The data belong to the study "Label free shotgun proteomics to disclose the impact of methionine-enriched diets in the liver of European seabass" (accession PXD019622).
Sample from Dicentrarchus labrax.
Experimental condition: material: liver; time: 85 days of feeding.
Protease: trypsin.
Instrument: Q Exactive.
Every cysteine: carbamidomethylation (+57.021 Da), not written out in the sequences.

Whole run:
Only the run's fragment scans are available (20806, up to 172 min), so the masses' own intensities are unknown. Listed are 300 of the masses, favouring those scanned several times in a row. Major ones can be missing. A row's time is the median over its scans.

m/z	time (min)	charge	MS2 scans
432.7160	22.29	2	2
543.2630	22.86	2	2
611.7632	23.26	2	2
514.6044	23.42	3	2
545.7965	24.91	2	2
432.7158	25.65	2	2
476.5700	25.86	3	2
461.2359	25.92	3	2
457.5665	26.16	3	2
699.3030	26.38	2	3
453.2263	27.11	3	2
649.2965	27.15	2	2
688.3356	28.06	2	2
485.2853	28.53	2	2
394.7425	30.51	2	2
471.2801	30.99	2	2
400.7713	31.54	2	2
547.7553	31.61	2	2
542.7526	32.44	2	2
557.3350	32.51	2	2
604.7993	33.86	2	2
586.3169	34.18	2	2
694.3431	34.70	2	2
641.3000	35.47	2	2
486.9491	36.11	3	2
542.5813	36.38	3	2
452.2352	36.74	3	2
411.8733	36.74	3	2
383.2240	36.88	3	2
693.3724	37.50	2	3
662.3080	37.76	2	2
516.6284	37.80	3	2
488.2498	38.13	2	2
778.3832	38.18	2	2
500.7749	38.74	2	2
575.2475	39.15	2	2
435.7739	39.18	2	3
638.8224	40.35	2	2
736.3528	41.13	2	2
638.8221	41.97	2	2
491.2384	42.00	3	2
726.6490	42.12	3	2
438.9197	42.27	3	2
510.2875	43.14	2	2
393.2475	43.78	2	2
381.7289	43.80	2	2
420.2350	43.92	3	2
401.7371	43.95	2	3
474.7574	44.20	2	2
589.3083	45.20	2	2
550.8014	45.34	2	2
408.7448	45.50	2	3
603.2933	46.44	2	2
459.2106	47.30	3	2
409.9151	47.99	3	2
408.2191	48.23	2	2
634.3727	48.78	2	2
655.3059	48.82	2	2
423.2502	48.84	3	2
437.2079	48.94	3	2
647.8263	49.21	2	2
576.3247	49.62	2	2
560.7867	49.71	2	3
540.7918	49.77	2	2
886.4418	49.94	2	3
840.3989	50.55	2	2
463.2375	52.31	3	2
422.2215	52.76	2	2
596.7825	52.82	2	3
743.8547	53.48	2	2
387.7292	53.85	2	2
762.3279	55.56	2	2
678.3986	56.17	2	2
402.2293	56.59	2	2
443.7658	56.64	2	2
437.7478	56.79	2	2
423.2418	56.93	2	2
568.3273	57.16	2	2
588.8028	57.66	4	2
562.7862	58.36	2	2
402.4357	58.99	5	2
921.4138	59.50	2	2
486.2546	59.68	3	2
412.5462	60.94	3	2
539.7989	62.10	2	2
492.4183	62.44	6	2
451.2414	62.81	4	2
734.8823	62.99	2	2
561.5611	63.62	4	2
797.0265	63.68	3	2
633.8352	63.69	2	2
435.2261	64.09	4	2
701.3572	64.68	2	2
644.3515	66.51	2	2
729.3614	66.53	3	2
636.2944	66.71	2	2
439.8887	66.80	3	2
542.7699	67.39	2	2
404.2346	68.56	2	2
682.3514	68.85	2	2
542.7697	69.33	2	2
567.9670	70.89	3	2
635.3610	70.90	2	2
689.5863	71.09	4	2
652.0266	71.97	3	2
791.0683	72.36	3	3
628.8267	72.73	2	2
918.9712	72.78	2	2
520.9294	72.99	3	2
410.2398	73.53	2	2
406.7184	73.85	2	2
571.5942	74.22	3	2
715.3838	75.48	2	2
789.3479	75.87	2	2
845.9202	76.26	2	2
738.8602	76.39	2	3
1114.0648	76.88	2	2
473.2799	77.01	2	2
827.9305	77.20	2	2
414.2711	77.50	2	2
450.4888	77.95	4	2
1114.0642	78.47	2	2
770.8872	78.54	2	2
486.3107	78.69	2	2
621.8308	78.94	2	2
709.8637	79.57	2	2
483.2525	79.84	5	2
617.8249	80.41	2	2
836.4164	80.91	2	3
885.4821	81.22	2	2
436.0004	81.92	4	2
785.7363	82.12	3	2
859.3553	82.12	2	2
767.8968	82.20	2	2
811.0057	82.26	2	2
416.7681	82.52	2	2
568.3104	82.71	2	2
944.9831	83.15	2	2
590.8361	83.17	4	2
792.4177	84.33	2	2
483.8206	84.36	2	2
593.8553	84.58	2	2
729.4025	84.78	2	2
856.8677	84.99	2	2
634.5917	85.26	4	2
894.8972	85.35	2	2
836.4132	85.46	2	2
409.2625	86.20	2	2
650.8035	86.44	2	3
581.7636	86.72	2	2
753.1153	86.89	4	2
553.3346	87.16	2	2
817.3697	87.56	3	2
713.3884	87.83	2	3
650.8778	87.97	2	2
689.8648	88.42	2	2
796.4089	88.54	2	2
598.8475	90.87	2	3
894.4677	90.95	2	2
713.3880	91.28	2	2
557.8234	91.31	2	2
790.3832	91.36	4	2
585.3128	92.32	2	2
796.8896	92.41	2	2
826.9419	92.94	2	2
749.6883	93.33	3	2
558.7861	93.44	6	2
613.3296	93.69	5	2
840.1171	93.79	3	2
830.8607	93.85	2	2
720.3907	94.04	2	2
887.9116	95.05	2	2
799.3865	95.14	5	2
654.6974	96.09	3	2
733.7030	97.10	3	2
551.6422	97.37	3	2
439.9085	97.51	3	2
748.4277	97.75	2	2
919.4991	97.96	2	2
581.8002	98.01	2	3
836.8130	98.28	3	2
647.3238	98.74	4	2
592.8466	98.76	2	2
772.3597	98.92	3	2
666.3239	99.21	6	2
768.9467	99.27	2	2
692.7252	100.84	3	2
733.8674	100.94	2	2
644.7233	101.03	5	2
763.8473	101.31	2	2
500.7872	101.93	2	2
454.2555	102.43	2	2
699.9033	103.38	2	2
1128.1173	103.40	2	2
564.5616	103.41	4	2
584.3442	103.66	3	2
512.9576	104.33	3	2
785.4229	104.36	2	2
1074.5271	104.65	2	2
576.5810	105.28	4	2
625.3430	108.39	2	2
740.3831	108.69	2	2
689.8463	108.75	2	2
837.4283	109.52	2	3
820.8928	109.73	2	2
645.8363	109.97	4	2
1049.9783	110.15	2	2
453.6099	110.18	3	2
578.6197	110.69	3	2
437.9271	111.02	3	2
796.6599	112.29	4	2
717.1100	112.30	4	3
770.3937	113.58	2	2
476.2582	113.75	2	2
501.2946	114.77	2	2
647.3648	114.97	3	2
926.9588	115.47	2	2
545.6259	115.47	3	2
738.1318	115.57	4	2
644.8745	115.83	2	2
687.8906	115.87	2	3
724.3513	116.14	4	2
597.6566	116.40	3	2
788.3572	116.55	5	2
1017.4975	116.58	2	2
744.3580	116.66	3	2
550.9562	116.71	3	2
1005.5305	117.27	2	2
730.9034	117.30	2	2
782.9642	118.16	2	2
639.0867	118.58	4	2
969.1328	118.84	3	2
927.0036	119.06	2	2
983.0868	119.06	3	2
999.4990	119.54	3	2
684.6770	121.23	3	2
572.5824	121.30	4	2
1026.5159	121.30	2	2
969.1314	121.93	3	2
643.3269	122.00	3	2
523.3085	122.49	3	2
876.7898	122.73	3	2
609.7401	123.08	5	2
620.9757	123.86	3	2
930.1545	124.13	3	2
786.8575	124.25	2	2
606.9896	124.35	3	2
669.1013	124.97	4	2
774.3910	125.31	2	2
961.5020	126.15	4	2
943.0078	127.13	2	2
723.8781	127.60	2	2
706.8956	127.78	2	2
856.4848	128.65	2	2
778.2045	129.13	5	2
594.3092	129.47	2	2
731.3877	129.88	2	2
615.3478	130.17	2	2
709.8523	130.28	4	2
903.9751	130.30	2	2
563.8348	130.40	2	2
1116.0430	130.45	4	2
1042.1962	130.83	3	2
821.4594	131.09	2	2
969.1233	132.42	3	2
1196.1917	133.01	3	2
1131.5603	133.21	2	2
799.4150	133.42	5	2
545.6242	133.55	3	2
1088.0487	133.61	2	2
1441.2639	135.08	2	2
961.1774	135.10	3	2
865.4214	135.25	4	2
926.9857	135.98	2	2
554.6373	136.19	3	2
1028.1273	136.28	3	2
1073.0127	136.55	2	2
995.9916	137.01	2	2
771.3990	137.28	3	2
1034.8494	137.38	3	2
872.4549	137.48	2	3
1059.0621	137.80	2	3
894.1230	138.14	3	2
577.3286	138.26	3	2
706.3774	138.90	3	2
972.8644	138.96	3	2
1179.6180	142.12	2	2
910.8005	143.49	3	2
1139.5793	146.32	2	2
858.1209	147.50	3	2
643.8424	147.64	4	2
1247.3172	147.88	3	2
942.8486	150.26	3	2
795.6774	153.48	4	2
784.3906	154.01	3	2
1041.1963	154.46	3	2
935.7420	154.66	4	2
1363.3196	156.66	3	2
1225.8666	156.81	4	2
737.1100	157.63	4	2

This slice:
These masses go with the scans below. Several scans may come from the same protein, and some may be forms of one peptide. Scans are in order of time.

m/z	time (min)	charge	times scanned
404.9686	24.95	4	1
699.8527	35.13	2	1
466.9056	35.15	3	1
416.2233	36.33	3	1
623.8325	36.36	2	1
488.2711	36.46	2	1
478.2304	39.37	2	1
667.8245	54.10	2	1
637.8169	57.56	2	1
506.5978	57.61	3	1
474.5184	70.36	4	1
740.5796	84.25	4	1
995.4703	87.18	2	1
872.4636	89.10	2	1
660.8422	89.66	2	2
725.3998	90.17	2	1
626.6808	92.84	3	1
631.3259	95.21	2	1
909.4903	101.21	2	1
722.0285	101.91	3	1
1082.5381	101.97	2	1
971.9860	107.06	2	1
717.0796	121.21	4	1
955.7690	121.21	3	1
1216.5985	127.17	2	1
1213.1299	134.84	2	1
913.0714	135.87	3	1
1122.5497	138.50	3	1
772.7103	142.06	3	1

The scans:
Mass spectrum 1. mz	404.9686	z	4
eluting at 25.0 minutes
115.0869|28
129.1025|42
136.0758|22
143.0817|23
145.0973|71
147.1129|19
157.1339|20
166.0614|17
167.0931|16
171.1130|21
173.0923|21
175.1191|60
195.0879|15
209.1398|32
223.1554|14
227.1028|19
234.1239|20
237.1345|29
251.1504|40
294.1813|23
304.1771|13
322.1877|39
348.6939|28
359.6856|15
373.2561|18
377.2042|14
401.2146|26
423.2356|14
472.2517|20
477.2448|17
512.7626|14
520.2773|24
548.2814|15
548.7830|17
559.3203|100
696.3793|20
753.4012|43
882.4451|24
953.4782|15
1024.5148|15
Peak labels: 559.3203 = y5, 145.0973 = a2, 175.1191 = y1, 753.4012 = y7, 251.1504 = internal-LH, 322.1877 = internal-ALH, 209.1398 = internal-HV-28, 237.1345 = internal-HV, 348.6939 = y6^2+, 115.0869 = internal-AA-28, 882.4451 = y8, 143.0817 = internal-AA, 171.1130 = internal-VA, 173.0923 = b2, 696.3793 = y6, 373.2561 = y3, 548.7830 = y11^2+ isotope, 477.2448 = y9^2+, 167.0931 = internal-GH-28, 548.2814 = y11^2+, 953.4782 = y9, 1024.5148 = y10, 195.0879 = internal-GH, 223.1554 = internal-LH-28, 377.2042 = y7^2+, 423.2356 = b4, 512.7626 = y10^2+
Top hit: TALHVAAAEGHGEVVR
Estimated confidence: 0.99
Protein: glutaminase (LOC127378678, A0A8C4DU17)

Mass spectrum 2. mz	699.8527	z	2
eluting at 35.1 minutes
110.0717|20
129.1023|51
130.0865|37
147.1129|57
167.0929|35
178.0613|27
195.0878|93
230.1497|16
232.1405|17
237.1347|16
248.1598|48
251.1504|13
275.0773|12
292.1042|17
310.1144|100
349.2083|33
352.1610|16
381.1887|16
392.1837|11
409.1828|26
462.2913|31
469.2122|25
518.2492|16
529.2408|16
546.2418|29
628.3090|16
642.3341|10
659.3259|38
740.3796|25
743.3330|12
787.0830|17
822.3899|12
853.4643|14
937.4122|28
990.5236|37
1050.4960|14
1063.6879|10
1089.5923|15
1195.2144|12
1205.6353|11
Peak labels: 310.1144 = b3, 195.0878 = b2, 147.1129 = y1, 129.1023 = y1-18, 248.1598 = y2, 659.3259 = b6, 130.0865 = y1-17, 990.5236 = y8, 167.0929 = a2, 349.2083 = y3, 462.2913 = y4, 546.2418 = b5, 937.4122 = b8, 409.1828 = b4, 740.3796 = y6, 469.2122 = b8^2+, 110.0717 = imm. H, 292.1042 = b3-18, 529.2408 = internal-HLYD, 237.1347 = internal-VH, 518.2492 = a5, 230.1497 = y2-18, 352.1610 = internal-HDV, 381.1887 = a4, 1089.5923 = y9, 853.4643 = y7, 1050.4960 = b9, 251.1504 = internal-HL, 822.3899 = b7, 392.1837 = internal-LYD
Top hit: GHDVHLYDITTK
Estimated confidence: 0.99
Protein: Hemopexin (hpxb, A0A8C4HWD1)

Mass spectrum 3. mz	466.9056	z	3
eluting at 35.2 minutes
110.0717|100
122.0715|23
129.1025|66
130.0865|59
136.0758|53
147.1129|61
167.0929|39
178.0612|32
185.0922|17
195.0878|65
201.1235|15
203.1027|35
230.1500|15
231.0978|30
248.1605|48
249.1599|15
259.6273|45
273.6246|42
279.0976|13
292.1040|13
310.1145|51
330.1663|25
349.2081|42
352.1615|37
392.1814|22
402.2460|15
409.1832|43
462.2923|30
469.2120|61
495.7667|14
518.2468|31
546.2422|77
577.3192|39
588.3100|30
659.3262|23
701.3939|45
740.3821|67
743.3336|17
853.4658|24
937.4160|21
The same neutral mass as scan 2, in a different charge state and at about the same time. The peaks in common include that scan's b8, b8^2+, y1, y2, y3, y4, y6 and y7.
Peak labels: 110.0717 = imm. H, 546.2422 = b5, 740.3821 = y6, 129.1025 = y1-18, 195.0878 = b2, 469.2120 = b8^2+, 147.1129 = y1, 130.0865 = y1-17, 136.0758 = imm. Y, 310.1145 = b3, 248.1605 = y2, 409.1832 = b4, 349.2081 = y3, 273.6246 = b5^2+, 167.0929 = a2, 577.3192 = y5, 352.1615 = internal-HDV, 203.1027 = internal-TT, 518.2468 = a5, 462.2923 = y4, 330.1663 = b6^2+, 853.4658 = y7, 659.3262 = b6, 392.1814 = internal-LYD, 937.4160 = b8, 185.0922 = internal-TT-18, 230.1500 = y2-18, 495.7667 = y8^2+, 292.1040 = b3-18, 279.0976 = internal-YD
Top hit: GHDVHLYDITTK
Estimated confidence: 0.99
Protein: Hemopexin (hpxb, A0A8C4HWD1)

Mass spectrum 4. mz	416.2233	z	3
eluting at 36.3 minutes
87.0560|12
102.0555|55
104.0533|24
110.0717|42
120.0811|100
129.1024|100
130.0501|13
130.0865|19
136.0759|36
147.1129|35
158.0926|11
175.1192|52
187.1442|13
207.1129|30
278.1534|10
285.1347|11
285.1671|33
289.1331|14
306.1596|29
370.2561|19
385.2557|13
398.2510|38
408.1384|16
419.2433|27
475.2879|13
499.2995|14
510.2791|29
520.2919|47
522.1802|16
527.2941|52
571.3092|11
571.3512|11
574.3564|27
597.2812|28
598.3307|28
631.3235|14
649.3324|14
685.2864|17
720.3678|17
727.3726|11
Peak labels: 102.0555 = imm. E, 175.1192 = y1, 527.2941 = b4, 520.2919 = y4, 398.2510 = b3, 285.1671 = b2, 306.1596 = y2, 598.3307 = b5, 419.2433 = y3, 104.0533 = imm. M, 370.2561 = a3, 720.3678 = y6, 649.3324 = y5, 289.1331 = y2-17, 631.3235 = y5-18, 499.2995 = a4, 727.3726 = b6, 158.0926 = y1-17
Top hit: RQLEAETLMR
Estimated confidence: 0.99
Protein: Lamin B2 (lmnb2, A0A8C4HKN0)

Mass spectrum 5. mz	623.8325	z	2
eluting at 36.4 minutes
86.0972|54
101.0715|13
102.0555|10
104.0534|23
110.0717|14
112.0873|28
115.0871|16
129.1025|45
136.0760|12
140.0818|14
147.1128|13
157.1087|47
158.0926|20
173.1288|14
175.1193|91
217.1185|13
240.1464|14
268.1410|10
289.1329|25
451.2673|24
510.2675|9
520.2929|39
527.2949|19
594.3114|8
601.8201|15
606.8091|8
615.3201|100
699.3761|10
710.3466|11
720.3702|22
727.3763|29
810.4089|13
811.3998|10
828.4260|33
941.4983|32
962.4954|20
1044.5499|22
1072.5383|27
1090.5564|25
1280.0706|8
The same neutral mass as scan 4, at another charge and at about the same time. The peaks in common include scan 4's b4, b6, y1, y4 and y6.
Peak labels: 615.3201 = p-17^2+, 175.1193 = y1, 86.0972 = imm. L/I, 157.1087 = y1-18, 520.2929 = y4, 828.4260 = b7, 941.4983 = b8, 727.3763 = b6, 112.0873 = imm. R-17, 1072.5383 = b9, 1090.5564 = y9, 289.1329 = y2-17, 104.0534 = imm. M, 720.3702 = y6, 1044.5499 = a9, 962.4954 = y8, 158.0926 = y1-17, 527.2949 = b4, 810.4089 = b7-18, 101.0715 = imm. Q, 710.3466 = b6-17, 102.0555 = imm. E, 699.3761 = a6, 811.3998 = b7-17, 268.1410 = b2-17, 510.2675 = b4-17
Top hit: RQLEAETLMR
Estimated confidence: 0.99
Protein: Lamin B2 (lmnb2, A0A8C4HKN0)

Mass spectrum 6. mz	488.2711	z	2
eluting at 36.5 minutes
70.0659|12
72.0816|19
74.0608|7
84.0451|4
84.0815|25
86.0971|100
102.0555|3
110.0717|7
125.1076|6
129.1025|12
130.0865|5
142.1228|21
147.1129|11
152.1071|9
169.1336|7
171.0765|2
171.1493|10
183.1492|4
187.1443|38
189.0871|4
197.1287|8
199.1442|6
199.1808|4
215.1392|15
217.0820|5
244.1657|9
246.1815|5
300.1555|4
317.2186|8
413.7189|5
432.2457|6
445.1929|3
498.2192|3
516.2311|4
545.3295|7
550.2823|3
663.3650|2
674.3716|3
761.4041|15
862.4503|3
Peak labels: 86.0971 = imm. L/I, 187.1443 = a2, 84.0815 = imm. K-17, 72.0816 = imm. V, 215.1392 = b2, 761.4041 = y7, 129.1025 = y1-18, 147.1129 = y1, 197.1287 = b2-18, 545.3295 = y5, 74.0608 = imm. T, 432.2457 = y4, 217.0820 = internal-SE, 130.0865 = y1-17, 246.1815 = y2, 84.0451 = imm. E-18, 189.0871 = internal-TS, 300.1555 = internal-LAD, 102.0555 = imm. E, 862.4503 = y8, 674.3716 = y6, 171.0765 = internal-TS-18
Top hit: LTSELADVK
Estimated confidence: 0.98
Protein: Lamin B2 (lmnb2, A0A8C4HKN0)

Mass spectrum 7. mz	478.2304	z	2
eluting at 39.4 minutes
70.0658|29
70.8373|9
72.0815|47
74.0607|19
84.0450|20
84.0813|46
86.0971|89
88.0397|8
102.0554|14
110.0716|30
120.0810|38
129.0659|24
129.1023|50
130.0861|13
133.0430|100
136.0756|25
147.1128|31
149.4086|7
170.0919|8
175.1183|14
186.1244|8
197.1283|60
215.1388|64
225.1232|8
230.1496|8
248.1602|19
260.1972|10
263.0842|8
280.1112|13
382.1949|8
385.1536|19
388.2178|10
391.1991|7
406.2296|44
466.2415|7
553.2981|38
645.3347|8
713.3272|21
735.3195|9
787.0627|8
Peak labels: 133.0430 = imm. C(cam), 86.0971 = imm. L/I, 215.1388 = a2, 129.1023 = y1-18, 84.0813 = imm. K-17, 406.2296 = y4, 553.2981 = y5, 120.0810 = imm. F, 147.1128 = y1, 713.3272 = y6, 84.0450 = imm. E-18, 248.1602 = y2, 385.1536 = b3-18, 74.0607 = imm. T, 102.0554 = a1, 130.0861 = y1-17, 388.2178 = y4-18, 225.1232 = b2-18, 230.1496 = y2-18
Top hit: EICFGTTK
Estimated confidence: 0.99
Protein: T-complex protein 1 subunit epsilon (A0A8C4HYI5)

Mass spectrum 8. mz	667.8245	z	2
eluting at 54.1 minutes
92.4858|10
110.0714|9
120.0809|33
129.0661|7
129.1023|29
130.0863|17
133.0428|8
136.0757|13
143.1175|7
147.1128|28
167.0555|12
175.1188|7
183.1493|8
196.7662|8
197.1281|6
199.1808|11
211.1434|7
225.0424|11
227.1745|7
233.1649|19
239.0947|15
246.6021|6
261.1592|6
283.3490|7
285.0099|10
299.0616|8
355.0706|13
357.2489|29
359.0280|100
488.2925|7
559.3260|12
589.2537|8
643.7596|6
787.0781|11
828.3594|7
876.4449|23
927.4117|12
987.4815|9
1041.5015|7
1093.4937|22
Peak labels: 129.1023 = y1-18, 357.2489 = y3, 147.1128 = y1, 876.4449 = y8, 1093.4937 = y10, 130.0863 = y1-17, 559.3260 = y5, 133.0428 = imm. C(cam), 129.0661 = b2, 488.2925 = y4
Top hit: AGLGCSTEAMPIK
Estimated confidence: 0.99
Protein: Eukaryotic translation initiation factor 2 subunit 1 (eif2s1b, A0A8C4IF41)

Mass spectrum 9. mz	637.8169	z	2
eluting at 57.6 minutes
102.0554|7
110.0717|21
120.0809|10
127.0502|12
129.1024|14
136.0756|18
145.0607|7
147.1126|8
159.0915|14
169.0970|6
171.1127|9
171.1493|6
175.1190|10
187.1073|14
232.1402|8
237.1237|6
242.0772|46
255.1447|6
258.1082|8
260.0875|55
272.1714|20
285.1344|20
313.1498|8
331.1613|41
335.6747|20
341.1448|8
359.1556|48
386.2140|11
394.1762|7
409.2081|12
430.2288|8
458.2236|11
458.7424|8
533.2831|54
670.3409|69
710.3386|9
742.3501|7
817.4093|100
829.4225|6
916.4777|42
Peak labels: 817.4093 = y6, 670.3409 = y5, 260.0875 = b3, 533.2831 = y4, 359.1556 = b4, 242.0772 = b3-18, 916.4777 = y7, 331.1613 = a4, 110.0717 = imm. H, 272.1714 = y2, 335.6747 = y5^2+, 285.1344 = internal-FH, 127.0502 = b2-18, 409.2081 = y6^2+, 386.2140 = y3, 458.2236 = b5, 175.1190 = y1, 120.0809 = imm. F, 430.2288 = a5, 458.7424 = y7^2+, 341.1448 = b4-18, 145.0607 = b2, 742.3501 = b7, 255.1447 = y2-17
Top hit: GSDVVFHFNPR
Estimated confidence: 0.99
Protein: Galectin (lgals3a, A0A8C4IQQ3)

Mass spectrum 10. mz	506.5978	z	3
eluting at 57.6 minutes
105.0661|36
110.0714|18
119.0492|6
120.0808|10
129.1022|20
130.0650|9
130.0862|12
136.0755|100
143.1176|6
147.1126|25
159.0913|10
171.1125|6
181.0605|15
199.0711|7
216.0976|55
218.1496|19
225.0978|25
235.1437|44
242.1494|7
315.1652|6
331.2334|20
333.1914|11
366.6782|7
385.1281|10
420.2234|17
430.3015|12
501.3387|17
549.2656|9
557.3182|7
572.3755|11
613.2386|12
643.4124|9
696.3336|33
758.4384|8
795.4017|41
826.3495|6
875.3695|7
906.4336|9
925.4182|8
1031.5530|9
Peak labels: 136.0755 = imm. Y, 235.1437 = a2, 225.0978 = internal-SH, 147.1126 = y1, 129.1022 = y1-18, 331.2334 = y3, 218.1496 = y2, 110.0714 = imm. H, 501.3387 = y5, 430.3015 = y4, 130.0862 = y1-17, 572.3755 = y6, 385.1281 = internal-SHC, 1031.5530 = y10, 643.4124 = y7, 758.4384 = y8, 242.1494 = internal-AAV, 875.3695 = b7, 143.1176 = internal-AV-28, 171.1125 = internal-AV
Top hit: YVSHCLDAAAVLAK
Estimated confidence: 0.99
Protein: Pyruvate dehydrogenase E1 component subunit beta (pdhb, A0A8P4KJZ4)

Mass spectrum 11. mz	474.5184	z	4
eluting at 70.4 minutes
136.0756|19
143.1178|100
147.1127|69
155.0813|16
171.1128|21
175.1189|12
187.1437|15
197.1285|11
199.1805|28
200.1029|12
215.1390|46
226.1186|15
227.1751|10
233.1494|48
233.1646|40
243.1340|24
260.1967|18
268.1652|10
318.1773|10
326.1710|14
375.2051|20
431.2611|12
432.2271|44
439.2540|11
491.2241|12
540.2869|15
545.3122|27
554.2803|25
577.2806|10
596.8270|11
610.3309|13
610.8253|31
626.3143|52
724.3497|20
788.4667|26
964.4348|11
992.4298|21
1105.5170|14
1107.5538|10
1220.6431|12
Peak labels: 147.1127 = y1, 432.2271 = y4, 610.8253 = b10-17^2+, 545.3122 = y5, 554.2803 = b9-17^2+, 375.2051 = y3, 136.0756 = imm. Y, 610.3309 = b10-18^2+, 1220.6431 = b10-17, 491.2241 = b4-17, 1107.5538 = b9-17, 268.1652 = internal-LGP
Top hit: QEIHYTRPVIILGPMK
Estimated confidence: 0.90
Protein: Discs, large homolog 3 (Drosophila) (A0A8C4HQ77)

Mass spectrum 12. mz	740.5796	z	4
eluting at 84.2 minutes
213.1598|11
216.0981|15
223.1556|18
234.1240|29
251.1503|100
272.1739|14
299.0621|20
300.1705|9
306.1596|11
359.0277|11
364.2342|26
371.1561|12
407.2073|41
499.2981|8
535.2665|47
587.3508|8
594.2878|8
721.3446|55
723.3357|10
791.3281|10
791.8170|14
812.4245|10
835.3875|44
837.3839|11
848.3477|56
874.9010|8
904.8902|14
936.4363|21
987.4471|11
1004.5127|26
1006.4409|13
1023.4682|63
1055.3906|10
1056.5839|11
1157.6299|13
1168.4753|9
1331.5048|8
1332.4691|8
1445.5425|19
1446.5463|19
Peak labels: 251.1503 = b2, 1023.4682 = y8, 848.3477 = b14^2+, 721.3446 = y5, 535.2665 = y4, 835.3875 = y6, 407.2073 = y3, 364.2342 = b3, 936.4363 = y7, 223.1556 = a2, 216.0981 = internal-QS, 904.8902 = b15^2+, 1006.4409 = y8-17, 306.1596 = y2, 723.3357 = b6, 791.3281 = b13^2+, 1168.4753 = b10, 594.2878 = b5
Top hit: IHLDDENESDHFENLQSTNWQTMR
Estimated confidence: 0.99
Protein: Glutamate--cysteine ligase (gclc, A0A8C4IC38)

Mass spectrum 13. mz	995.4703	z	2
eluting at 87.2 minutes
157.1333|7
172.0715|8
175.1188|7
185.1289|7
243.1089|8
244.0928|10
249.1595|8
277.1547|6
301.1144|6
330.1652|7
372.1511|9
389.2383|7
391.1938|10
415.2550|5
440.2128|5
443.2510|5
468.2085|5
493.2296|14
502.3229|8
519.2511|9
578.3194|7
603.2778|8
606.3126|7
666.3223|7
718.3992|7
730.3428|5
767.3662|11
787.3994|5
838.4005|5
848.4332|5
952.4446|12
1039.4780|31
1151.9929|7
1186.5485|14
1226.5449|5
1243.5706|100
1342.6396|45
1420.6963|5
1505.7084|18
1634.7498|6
Peak labels: 1243.5706 = y11, 1342.6396 = y12, 1039.4780 = y9, 1505.7084 = y13, 1186.5485 = y10, 952.4446 = y8, 767.3662 = y6, 244.0928 = internal-NE, 391.1938 = y3, 519.2511 = y4, 372.1511 = internal-AGNE, 172.0715 = internal-GN, 243.1089 = internal-AGN, 157.1333 = a2, 175.1188 = y1, 185.1289 = b2, 666.3223 = y5, 301.1144 = internal-GNE, 1634.7498 = y14, 838.4005 = y7, 468.2085 = b5-17, 1226.5449 = y11-17, 730.3428 = b7-17
Top hit: LAGNEYVGFSNATFQSER
Estimated confidence: 0.99
Protein: glutaminase (LOC127378678, A0A8C4DU17)

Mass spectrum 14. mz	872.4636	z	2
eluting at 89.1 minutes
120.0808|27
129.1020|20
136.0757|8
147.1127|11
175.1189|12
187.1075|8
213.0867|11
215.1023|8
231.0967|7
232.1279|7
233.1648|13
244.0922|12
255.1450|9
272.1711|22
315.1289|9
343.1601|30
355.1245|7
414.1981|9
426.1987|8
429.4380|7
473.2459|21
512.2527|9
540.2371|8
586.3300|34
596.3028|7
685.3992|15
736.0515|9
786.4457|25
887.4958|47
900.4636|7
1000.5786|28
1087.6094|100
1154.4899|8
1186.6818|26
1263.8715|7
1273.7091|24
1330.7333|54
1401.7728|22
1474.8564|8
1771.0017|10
Peak labels: 1087.6094 = y10, 1330.7333 = y13, 887.4958 = y8, 586.3300 = y5, 343.1601 = b3, 1000.5786 = y9, 1186.6818 = y11, 786.4457 = y7, 1273.7091 = y12, 272.1711 = y2, 1401.7728 = y14, 473.2459 = y4, 685.3992 = y6, 244.0922 = internal-DQ, 175.1189 = y1, 315.1289 = internal-DQA, 255.1450 = y2-17, 414.1981 = b4, 215.1023 = b2, 187.1075 = a2, 540.2371 = b6-18
Top hit: VDQAGSVSITTVLSNPR
Estimated confidence: 0.99
Protein: N-acyl-aromatic-L-amino acid amidohydrolase (LOC127354678, A0A8C4E6Q7)

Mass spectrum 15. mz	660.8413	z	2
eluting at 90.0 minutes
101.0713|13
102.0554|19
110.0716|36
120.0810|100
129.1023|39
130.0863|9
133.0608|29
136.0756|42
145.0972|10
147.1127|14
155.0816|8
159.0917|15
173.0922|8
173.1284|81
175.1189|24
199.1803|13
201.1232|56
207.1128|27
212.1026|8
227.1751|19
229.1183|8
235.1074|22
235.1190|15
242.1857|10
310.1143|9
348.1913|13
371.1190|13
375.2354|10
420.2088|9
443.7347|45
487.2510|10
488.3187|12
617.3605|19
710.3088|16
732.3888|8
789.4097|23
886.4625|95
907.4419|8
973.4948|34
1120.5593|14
Peak labels: 120.0810 = imm. F, 886.4625 = y8, 173.1284 = a2, 201.1232 = b2, 443.7347 = y8^2+, 973.4948 = y9, 207.1128 = internal-FS-28, 175.1189 = y1, 789.4097 = y7, 235.1074 = internal-FS, 617.3605 = y5, 102.0554 = imm. E, 1120.5593 = y10, 348.1913 = b3, 488.3187 = y4, 487.2510 = y9^2+, 375.2354 = y3, 155.0816 = internal-PG, 732.3888 = y6
Top hit: SLFSPGDEITVR
Estimated confidence: 0.99
Protein: Sushi domain-containing protein (A0A8C4NNZ1)

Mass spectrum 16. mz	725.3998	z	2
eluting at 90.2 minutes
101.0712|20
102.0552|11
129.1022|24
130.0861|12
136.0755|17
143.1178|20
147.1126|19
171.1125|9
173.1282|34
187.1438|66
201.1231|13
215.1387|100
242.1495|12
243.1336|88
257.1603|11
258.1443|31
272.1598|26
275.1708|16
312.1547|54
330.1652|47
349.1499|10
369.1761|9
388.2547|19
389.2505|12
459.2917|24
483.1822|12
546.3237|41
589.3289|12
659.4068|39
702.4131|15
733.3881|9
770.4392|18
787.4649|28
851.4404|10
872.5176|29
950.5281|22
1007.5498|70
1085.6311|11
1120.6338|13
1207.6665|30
Peak labels: 215.1387 = a2, 243.1336 = b2, 1007.5498 = y9, 312.1547 = b3-18, 330.1652 = b3, 546.3237 = y5, 659.4068 = y6, 173.1282 = internal-SL-28, 258.1443 = y2-17, 1207.6665 = y11, 787.4649 = y7, 129.1022 = y1-18, 459.2917 = y4, 950.5281 = y8, 101.0712 = imm. Q, 143.1178 = internal-LG-28, 388.2547 = y3, 147.1126 = y1, 770.4392 = y7-17, 136.0755 = imm. Y, 275.1708 = y2, 1120.6338 = y10, 201.1231 = internal-SL, 130.0861 = y1-17, 242.1495 = internal-QL, 257.1603 = y2-18, 102.0552 = imm. E, 349.1499 = internal-GYQ, 171.1125 = internal-LG
Top hit: IESLGYQLSALQK
Estimated confidence: 0.99
Protein: Lamin B2 (lmnb2, A0A8C4HKN0)
Probable second peptide in the scan: TLGLSDSGEEVNVGILAEGGKK (3+), giving 272.1598 = b3, 389.2505 = y4, 589.3289 = y6, 702.4131 = y7, 872.5176 = y9, 1085.6311 = y11

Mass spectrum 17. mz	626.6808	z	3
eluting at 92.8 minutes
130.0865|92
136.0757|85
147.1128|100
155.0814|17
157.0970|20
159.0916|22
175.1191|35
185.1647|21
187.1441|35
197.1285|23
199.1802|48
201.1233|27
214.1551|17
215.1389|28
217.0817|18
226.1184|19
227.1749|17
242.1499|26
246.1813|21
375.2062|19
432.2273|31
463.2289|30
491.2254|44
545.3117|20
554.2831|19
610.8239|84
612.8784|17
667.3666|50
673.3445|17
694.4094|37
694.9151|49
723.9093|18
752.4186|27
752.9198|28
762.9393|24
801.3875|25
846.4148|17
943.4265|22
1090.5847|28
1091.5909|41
Compared with scan 11, this peptide measures about 17.02 Da lighter. Shared peaks include scan 11's y1, y3, y4 and y5.
Peak labels: 147.1128 = y1, 130.0865 = y1-17, 136.0757 = imm. Y, 610.8239 = b10^2+, 667.3666 = b11^2+, 694.9151 = y12^2+ isotope, 199.1802 = internal-II-28, 491.2254 = b4, 694.4094 = y12^2+, 432.2273 = y4, 463.2289 = a4, 752.9198 = b13^2+ isotope, 752.4186 = b13^2+, 762.9393 = y13^2+, 197.1285 = internal-PV, 545.3117 = y5, 554.2831 = b9^2+, 375.2062 = y3, 723.9093 = b12^2+, 612.8784 = y11^2+, 155.0814 = internal-GP, 227.1749 = internal-II
Top hit: (pyro)-QEIHYTRPVIILGPMK
Estimated confidence: 0.99
Protein: Discs, large homolog 3 (Drosophila) (A0A8C4HQ77)

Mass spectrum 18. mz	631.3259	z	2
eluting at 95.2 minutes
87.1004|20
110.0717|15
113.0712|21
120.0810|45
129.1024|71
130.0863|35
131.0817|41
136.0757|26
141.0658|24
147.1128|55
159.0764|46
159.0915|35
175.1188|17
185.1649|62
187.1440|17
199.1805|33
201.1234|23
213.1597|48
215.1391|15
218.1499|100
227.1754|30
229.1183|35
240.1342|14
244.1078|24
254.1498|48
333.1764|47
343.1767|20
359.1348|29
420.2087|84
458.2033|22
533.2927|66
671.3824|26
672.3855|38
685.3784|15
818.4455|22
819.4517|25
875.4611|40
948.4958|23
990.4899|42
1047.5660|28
Peak labels: -
Top hit: none found

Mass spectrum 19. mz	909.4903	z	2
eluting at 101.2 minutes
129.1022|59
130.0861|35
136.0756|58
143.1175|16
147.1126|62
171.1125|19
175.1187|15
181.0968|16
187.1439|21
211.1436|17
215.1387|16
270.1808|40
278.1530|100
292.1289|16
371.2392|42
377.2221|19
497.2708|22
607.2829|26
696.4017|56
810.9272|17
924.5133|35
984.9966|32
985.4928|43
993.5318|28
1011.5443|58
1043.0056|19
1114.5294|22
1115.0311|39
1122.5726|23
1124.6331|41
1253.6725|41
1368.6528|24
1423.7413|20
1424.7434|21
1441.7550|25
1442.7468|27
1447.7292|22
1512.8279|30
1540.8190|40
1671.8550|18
Peak labels: 278.1530 = y2, 147.1126 = y1, 129.1022 = y1-18, 1011.5443 = b9, 696.4017 = b6, 371.2392 = b3, 1124.6331 = b10, 1253.6725 = b11, 1540.8190 = b14, 924.5133 = b8, 130.0861 = y1-17, 1512.8279 = a14, 993.5318 = b9-18, 1442.7468 = b13 isotope, 1441.7550 = b13, 1122.5726 = y10, 497.2708 = b9-18^2+, 1447.7292 = y13, 187.1439 = a2, 1424.7434 = b13-18 isotope, 1423.7413 = b13-18, 377.2221 = y3, 1671.8550 = b15, 211.1436 = internal-PL, 215.1387 = b2
Top hit: TIRPLDVESIETSVMK
Estimated confidence: 0.99
Protein: Pyruvate dehydrogenase E1 component subunit beta (pdhb, A0A8P4KJZ4)

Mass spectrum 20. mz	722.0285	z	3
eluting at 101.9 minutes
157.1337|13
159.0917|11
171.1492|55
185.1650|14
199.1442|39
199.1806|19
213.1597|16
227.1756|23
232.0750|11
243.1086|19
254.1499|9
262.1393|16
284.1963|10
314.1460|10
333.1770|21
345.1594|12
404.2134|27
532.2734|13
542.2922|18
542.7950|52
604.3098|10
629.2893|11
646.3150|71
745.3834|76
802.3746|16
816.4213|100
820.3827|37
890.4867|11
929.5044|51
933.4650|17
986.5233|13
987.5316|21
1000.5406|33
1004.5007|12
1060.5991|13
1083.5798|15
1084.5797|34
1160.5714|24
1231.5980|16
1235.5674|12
Peak labels: 816.4213 = y8, 745.3834 = y7, 646.3150 = y6, 171.1492 = a2, 929.5044 = y9, 199.1442 = b2, 820.3827 = b9, 1000.5406 = y10, 404.2134 = y4, 1160.5714 = y11, 333.1770 = y3, 243.1086 = internal-NQ, 933.4650 = b10, 1231.5980 = y12, 262.1393 = y2, 802.3746 = b9-18, 532.2734 = y5, 1235.5674 = b13, 1004.5007 = b11, 345.1594 = internal-IAC, 232.0750 = internal-AC, 629.2893 = y6-17, 314.1460 = internal-NQA, 284.1963 = internal-LAV, 604.3098 = b7
Top hit: VVYGGGASEIACALAVNQAADK
Estimated confidence: 0.99
Protein: T-complex protein 1 subunit epsilon (A0A8C4HYI5)

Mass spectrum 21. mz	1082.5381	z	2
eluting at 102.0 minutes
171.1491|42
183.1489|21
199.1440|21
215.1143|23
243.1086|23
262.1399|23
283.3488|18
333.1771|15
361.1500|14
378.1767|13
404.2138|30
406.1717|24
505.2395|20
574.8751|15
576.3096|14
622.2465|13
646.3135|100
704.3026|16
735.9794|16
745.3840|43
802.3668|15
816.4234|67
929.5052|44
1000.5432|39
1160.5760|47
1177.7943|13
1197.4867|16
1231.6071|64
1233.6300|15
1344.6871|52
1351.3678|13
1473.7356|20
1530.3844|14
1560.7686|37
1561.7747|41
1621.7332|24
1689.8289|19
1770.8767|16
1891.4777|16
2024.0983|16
Same neutral mass as scan 20, in a different charge state and at about the same time. Recurring here: that scan's y4, y6, y7, y8, y9, y10, y11 and y12.
Peak labels: 646.3135 = y6, 816.4234 = y8, 1231.6071 = y12, 1344.6871 = y13, 1160.5760 = y11, 929.5052 = y9, 745.3840 = y7, 171.1491 = a2, 1561.7747 = y15 isotope, 1000.5432 = y10, 1560.7686 = y15, 404.2138 = y4, 262.1399 = y2, 215.1143 = internal-NQ-28, 243.1086 = internal-NQ, 199.1440 = b2, 1473.7356 = y14, 333.1771 = y3, 802.3668 = b9-18
Top hit: VVYGGGASEIACALAVNQAADK
Estimated confidence: 0.99
Protein: T-complex protein 1 subunit epsilon (A0A8C4HYI5)

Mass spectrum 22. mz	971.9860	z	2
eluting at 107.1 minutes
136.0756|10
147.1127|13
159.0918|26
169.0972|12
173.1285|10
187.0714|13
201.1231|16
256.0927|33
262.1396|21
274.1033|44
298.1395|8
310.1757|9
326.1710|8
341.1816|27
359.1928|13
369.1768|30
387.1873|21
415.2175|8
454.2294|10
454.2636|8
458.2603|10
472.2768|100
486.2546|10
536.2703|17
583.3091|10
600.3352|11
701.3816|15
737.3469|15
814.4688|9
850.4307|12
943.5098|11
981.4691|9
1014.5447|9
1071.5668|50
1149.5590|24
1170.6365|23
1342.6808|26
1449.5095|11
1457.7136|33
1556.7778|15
Peak labels: 472.2768 = y4, 1071.5668 = y10, 274.1033 = b3, 1457.7136 = y14, 256.0927 = b3-18, 369.1768 = b4-18, 1342.6808 = y13, 1170.6365 = y11, 262.1396 = y2, 387.1873 = b4, 201.1231 = internal-SL, 701.3816 = y6, 1556.7778 = y15, 147.1127 = y1, 187.0714 = b2, 359.1928 = a4, 600.3352 = y5, 943.5098 = y8, 173.1285 = internal-SL-28, 458.2603 = a5, 486.2546 = b5, 583.3091 = y5-17, 454.2294 = internal-QPLD, 1014.5447 = y9, 814.4688 = y7, 326.1710 = internal-PLD, 415.2175 = internal-DSLV, 454.2636 = y4-18
Top hit: ADSLVDGDVGAELTQPLDK
Estimated confidence: 0.99
Protein: ATP-dependent RNA helicase SUPV3L1, mitochondrial (supv3l1, A0A8C4ESR6)
Probable second peptide in the scan: KPDDWDEDM(ox)DGEWEPAMISNPEYK (3+), giving 310.1757 = y2, 341.1816 = b3, 536.2703 = y4, 737.3469 = y6, 850.4307 = y7, 981.4691 = y8, 1149.5590 = y10, 1449.5095 = b12

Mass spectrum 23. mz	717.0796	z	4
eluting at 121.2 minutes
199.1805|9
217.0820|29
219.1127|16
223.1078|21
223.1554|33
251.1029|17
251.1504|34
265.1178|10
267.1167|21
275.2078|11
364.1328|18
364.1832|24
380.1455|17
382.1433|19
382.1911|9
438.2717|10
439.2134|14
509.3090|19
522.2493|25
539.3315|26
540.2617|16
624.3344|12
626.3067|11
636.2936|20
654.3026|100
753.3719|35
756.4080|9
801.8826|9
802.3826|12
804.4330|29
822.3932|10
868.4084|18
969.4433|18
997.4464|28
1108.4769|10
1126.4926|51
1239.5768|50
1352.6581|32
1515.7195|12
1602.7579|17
Peak labels: 654.3026 = b6, 1126.4926 = y9, 1239.5768 = y10, 753.3719 = b7, 251.1504 = b2, 223.1554 = a2, 1352.6581 = y11, 217.0820 = internal-SE, 997.4464 = y8, 522.2493 = b5-18, 364.1832 = b3-18, 223.1078 = internal-SY-28, 636.2936 = b6-18, 382.1433 = internal-YMS, 509.3090 = y4, 364.1328 = internal-YMS-18, 969.4433 = b9, 868.4084 = y7, 251.1029 = internal-SY, 380.1455 = internal-SEY, 1602.7579 = y13, 540.2617 = b5, 439.2134 = b4, 1515.7195 = y12, 802.3826 = y13^2+ isotope, 624.3344 = y5, 275.2078 = y2, 626.3067 = a6, 822.3932 = b8-18, 438.2717 = y3, 1108.4769 = y9-18, 382.1911 = b3, 801.8826 = y13^2+
Top hit: HIMGTNVSEYMSYLLEEDEDAYKK
Estimated confidence: 0.99
Protein: Large ribosomal subunit protein uL18 (LOC127350220, A0A8C4EIU4)

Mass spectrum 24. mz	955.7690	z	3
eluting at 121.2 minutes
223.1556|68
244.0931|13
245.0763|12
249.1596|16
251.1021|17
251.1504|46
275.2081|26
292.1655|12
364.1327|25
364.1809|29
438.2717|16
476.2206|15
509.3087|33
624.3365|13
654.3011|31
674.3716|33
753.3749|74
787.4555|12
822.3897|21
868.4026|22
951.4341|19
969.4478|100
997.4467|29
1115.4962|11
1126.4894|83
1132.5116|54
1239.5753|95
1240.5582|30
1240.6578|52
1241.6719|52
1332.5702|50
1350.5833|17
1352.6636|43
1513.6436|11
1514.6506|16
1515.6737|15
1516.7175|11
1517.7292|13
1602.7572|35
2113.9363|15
Same neutral mass as scan 23, at another charge and at about the same time. The peaks in common include that scan's y4, y5, y7, y8, y9, y10, y11 and y13.
Peak labels: 969.4478 = b9, 1239.5753 = y10, 1126.4894 = y9, 753.3749 = b7, 223.1556 = a2, 1132.5116 = b10, 1332.5702 = b12-18, 251.1504 = b2, 1352.6636 = y11, 1602.7572 = y13, 509.3087 = y4, 654.3011 = b6, 364.1809 = b3-18, 997.4467 = y8, 275.2081 = y2, 868.4026 = y7, 822.3897 = b8-18, 951.4341 = b9-18, 251.1021 = internal-SY, 1350.5833 = b12, 438.2717 = y3, 1514.6506 = b13 isotope, 476.2206 = b9-18^2+, 624.3365 = y5, 245.0763 = internal-ED, 292.1655 = internal-YK, 1513.6436 = b13
Top hit: HIMGTNVSEYMSYLLEEDEDAYKK
Estimated confidence: 0.99
Protein: Large ribosomal subunit protein uL18 (LOC127350220, A0A8C4EIU4)

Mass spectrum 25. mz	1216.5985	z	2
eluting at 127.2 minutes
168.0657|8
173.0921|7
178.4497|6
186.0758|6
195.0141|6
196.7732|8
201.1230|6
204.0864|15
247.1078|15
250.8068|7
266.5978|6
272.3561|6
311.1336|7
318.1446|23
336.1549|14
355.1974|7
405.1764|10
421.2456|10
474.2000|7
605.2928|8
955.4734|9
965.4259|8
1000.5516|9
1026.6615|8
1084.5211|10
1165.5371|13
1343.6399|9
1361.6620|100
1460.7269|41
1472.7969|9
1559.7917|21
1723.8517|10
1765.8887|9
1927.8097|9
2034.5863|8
Peak labels: 1361.6620 = y12, 1460.7269 = y13, 318.1446 = b3-18, 1559.7917 = y14, 247.1078 = b2-18, 336.1549 = b3, 1165.5371 = y10, 1343.6399 = y12-18, 965.4259 = y8, 605.2928 = b6-18, 173.0921 = internal-TA, 201.1230 = internal-LS
Top hit: YTALSSSYVVPVSIQEATEEMK
Estimated confidence: 0.90
Protein: Bifunctional glutamate/proline--tRNA ligase (eprs1, A0A8C4NRT5)

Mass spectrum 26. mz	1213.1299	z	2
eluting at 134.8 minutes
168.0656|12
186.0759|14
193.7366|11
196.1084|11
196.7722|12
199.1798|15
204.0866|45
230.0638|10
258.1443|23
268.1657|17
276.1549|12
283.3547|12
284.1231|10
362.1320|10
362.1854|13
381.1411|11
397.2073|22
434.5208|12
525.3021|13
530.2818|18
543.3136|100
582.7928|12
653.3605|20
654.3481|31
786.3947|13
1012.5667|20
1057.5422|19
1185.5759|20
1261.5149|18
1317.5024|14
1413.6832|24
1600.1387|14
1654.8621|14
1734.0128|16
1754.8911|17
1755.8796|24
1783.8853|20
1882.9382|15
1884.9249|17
Peak labels: 543.3136 = y5, 654.3481 = y6-17, 1755.8796 = b15 isotope, 1413.6832 = b12, 258.1443 = y2-18, 397.2073 = internal-PGLE, 653.3605 = y6-18, 1012.5667 = y9, 1185.5759 = b10, 530.2818 = b5, 1754.8911 = b15, 268.1657 = internal-PGL, 199.1798 = a2, 1882.9382 = b16, 786.3947 = y7, 525.3021 = y5-18, 276.1549 = y2
Top hit: LLDTSIEFHELDLLDQPGLEK
Estimated confidence: 0.90
Protein: UDP-glucose 4-epimerase (zbtb8a, A0A8C4DCH4)

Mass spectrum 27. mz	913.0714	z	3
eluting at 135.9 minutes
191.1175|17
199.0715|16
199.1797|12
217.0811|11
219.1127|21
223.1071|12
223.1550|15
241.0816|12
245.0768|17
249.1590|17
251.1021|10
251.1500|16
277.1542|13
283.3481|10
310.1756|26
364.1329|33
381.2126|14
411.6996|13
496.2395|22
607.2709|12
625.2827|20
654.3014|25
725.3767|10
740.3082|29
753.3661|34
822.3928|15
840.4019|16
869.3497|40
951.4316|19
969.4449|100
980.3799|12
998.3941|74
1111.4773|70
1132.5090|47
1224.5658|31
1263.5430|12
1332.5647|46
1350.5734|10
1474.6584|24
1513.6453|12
Against scan 24, this peptide measures about 128.09 Da lighter. The peaks in common include that scan's b2, b6, b7, b9, b10, b12 and b13. Shifted by that mass: scan 24's y3 to 310.1756 (y2 here), y4 to 381.2126 (y3 here), y5 to 496.2395 (y4 here), y7 to 740.3082 (y6 here), y8 to 869.3497 (y7 here).
Peak labels: 969.4449 = b9, 998.3941 = y8, 1111.4773 = y9, 1132.5090 = b10, 1332.5647 = b12-18, 869.3497 = y7, 753.3661 = b7, 1224.5658 = y10, 740.3082 = y6, 310.1756 = y2, 654.3014 = b6, 1474.6584 = y12, 496.2395 = y4, 625.2827 = y5, 951.4316 = b9-18, 245.0768 = internal-ED, 249.1590 = internal-YL-28, 199.0715 = internal-SE-18, 251.1500 = b2, 840.4019 = b8, 822.3928 = b8-18, 223.1550 = a2, 381.2126 = y3, 277.1542 = internal-YL, 411.6996 = b8-18^2+, 980.3799 = y8-18, 1263.5430 = b11, 1513.6453 = b13, 607.2709 = y5-18, 223.1071 = internal-SY-28, 217.0811 = internal-SE, 1350.5734 = b12, 251.1021 = internal-SY, 725.3767 = a7
Top hit: HIMGTNVSEYMSYLLEEDEDAYK
Estimated confidence: 0.99
Protein: Large ribosomal subunit protein uL18 (LOC127350220, A0A8C4EIU4)

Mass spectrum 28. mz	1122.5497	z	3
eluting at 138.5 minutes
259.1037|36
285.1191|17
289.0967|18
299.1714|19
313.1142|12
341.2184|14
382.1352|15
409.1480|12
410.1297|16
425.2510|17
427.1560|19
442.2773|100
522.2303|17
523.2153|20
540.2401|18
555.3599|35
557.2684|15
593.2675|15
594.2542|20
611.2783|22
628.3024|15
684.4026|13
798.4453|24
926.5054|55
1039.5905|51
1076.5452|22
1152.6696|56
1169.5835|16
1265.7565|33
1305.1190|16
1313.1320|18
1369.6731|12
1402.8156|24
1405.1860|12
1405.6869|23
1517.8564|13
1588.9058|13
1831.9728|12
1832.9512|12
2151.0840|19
Peak labels: 442.2773 = y4, 1152.6696 = y10, 926.5054 = y8, 1039.5905 = y9, 259.1037 = b3, 555.3599 = y5, 1265.7565 = y11, 798.4453 = y7, 1402.8156 = y12, 1405.6869 = y24^2+ isotope, 611.2783 = b7-17, 2151.0840 = y19, 427.1560 = b5-17, 299.1714 = internal-ANL, 1313.1320 = y22^2+, 540.2401 = b6-17, 289.0967 = internal-CQ, 425.2510 = y4-17, 628.3024 = b7, 557.2684 = b6, 684.4026 = y6, 1369.6731 = y23^2+, 1831.9728 = y16, 313.1142 = b4-17, 1405.1860 = y24^2+
Top hit: SNGANLAICQWGFDDEANHLLLQNELPAVR
Estimated confidence: 0.99
Protein: T-complex protein 1 subunit epsilon (A0A8C4HYI5)

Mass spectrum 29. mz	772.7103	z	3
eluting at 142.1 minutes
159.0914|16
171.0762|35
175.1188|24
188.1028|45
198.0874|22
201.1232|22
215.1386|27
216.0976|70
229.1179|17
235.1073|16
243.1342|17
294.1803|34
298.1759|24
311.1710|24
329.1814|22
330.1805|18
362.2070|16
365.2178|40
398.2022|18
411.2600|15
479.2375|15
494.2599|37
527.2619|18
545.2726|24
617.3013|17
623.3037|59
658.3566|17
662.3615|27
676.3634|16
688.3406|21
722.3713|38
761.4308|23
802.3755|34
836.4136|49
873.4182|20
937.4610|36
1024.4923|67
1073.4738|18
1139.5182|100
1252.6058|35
Peak labels: 1139.5182 = y10, 216.0976 = b2, 1024.4923 = y9, 623.3037 = y5, 836.4136 = y7, 188.1028 = a2, 365.2178 = y3, 722.3713 = y6, 494.2599 = y4, 937.4610 = y8, 1252.6058 = y11, 294.1803 = y2, 215.1386 = internal-TL, 545.2726 = b5-18, 311.1710 = b3-18, 329.1814 = b3, 198.0874 = b2-18, 201.1232 = internal-LS, 398.2022 = b4-18, 243.1342 = internal-IE, 229.1179 = internal-LD, 658.3566 = b6-18, 235.1073 = internal-SF, 676.3634 = b6
Top hit: NTLSFIETSALDSTNVEEAFK
Estimated confidence: 0.99
Protein: a variant or close relative of small monomeric GTPase (LOC127351175, A0A8P4G7P1)

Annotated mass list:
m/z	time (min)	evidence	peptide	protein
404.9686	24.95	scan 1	TALHVAAAEGHGEVVR	glutaminase (A0A8C4DU17)
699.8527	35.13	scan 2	GHDVHLYDITTK	hpxb
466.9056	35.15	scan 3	GHDVHLYDITTK	hpxb
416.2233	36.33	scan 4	RQLEAETLMR	lmnb2
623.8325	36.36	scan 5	RQLEAETLMR	lmnb2
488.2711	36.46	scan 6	LTSELADVK	lmnb2
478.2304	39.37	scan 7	EICFGTTK	T-complex protein 1 subunit epsilon (A0A8C4HYI5)
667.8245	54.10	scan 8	AGLGCSTEAMPIK	eif2s1b
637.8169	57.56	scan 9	GSDVVFHFNPR	lgals3a
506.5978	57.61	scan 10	YVSHCLDAAAVLAK	pdhb
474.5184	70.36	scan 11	QEIHYTRPVIILGPMK	Discs, large homolog 3 (Drosophila) (A0A8C4HQ77)
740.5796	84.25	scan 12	IHLDDENESDHFENLQSTNWQTMR	gclc
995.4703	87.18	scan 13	LAGNEYVGFSNATFQSER	glutaminase (A0A8C4DU17)
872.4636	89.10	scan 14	VDQAGSVSITTVLSNPR	N-acyl-aromatic-L-amino acid amidohydrolase (A0A8C4E6Q7)
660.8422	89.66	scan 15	SLFSPGDEITVR	Sushi domain-containing protein (A0A8C4NNZ1)
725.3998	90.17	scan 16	IESLGYQLSALQK	lmnb2
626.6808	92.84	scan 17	(pyro)-QEIHYTRPVIILGPMK	Discs, large homolog 3 (Drosophila) (A0A8C4HQ77)
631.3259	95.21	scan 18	unknown	-
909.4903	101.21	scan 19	TIRPLDVESIETSVMK	pdhb
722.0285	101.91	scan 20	VVYGGGASEIACALAVNQAADK	T-complex protein 1 subunit epsilon (A0A8C4HYI5)
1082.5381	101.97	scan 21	VVYGGGASEIACALAVNQAADK	T-complex protein 1 subunit epsilon (A0A8C4HYI5)
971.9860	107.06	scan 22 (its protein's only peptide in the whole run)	ADSLVDGDVGAELTQPLDK	supv3l1 (rests on one peptide)
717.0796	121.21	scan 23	HIMGTNVSEYMSYLLEEDEDAYKK	Large ribosomal subunit protein uL18 (A0A8C4EIU4)
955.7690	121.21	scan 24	HIMGTNVSEYMSYLLEEDEDAYKK	Large ribosomal subunit protein uL18 (A0A8C4EIU4)
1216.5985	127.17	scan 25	YTALSSSYVVPVSIQEATEEMK	eprs1
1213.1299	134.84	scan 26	LLDTSIEFHELDLLDQPGLEK	zbtb8a
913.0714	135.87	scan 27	HIMGTNVSEYMSYLLEEDEDAYK	Large ribosomal subunit protein uL18 (A0A8C4EIU4)
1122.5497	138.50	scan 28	SNGANLAICQWGFDDEANHLLLQNELPAVR	T-complex protein 1 subunit epsilon (A0A8C4HYI5)
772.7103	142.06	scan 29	NTLSFIETSALDSTNVEEAFK	a variant or close relative of small monomeric GTPase (A0A8P4G7P1)

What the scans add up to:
- Scans 1 and 13: 2 peptides of glutaminase (LOC127378678, A0A8C4DU17). These scans cover residues 325-342 and 548-563 of its 626 residues.
- Scans 4, 5, 6 and 16: 3 peptides of Lamin B2 (lmnb2, A0A8C4HKN0). These scans cover residues 181-189, 204-213 and 322-334 of its 631 residues.
- Scans 7, 20, 21 and 28: 3 peptides of T-complex protein 1 subunit epsilon (A0A8C4HYI5). These scans cover residues 320-349, 387-394 and 444-465 of its 567 residues.
- Scans 10 and 19: 2 peptides of Pyruvate dehydrogenase E1 component subunit beta (pdhb, A0A8P4KJZ4). These scans cover residues 246-259 and 271-286 of its 360 residues.
- Scans 23, 24 and 27: 2 peptides of Large ribosomal subunit protein uL18 (LOC127350220, A0A8C4EIU4). These scans cover residues 213-236 of its 312 residues.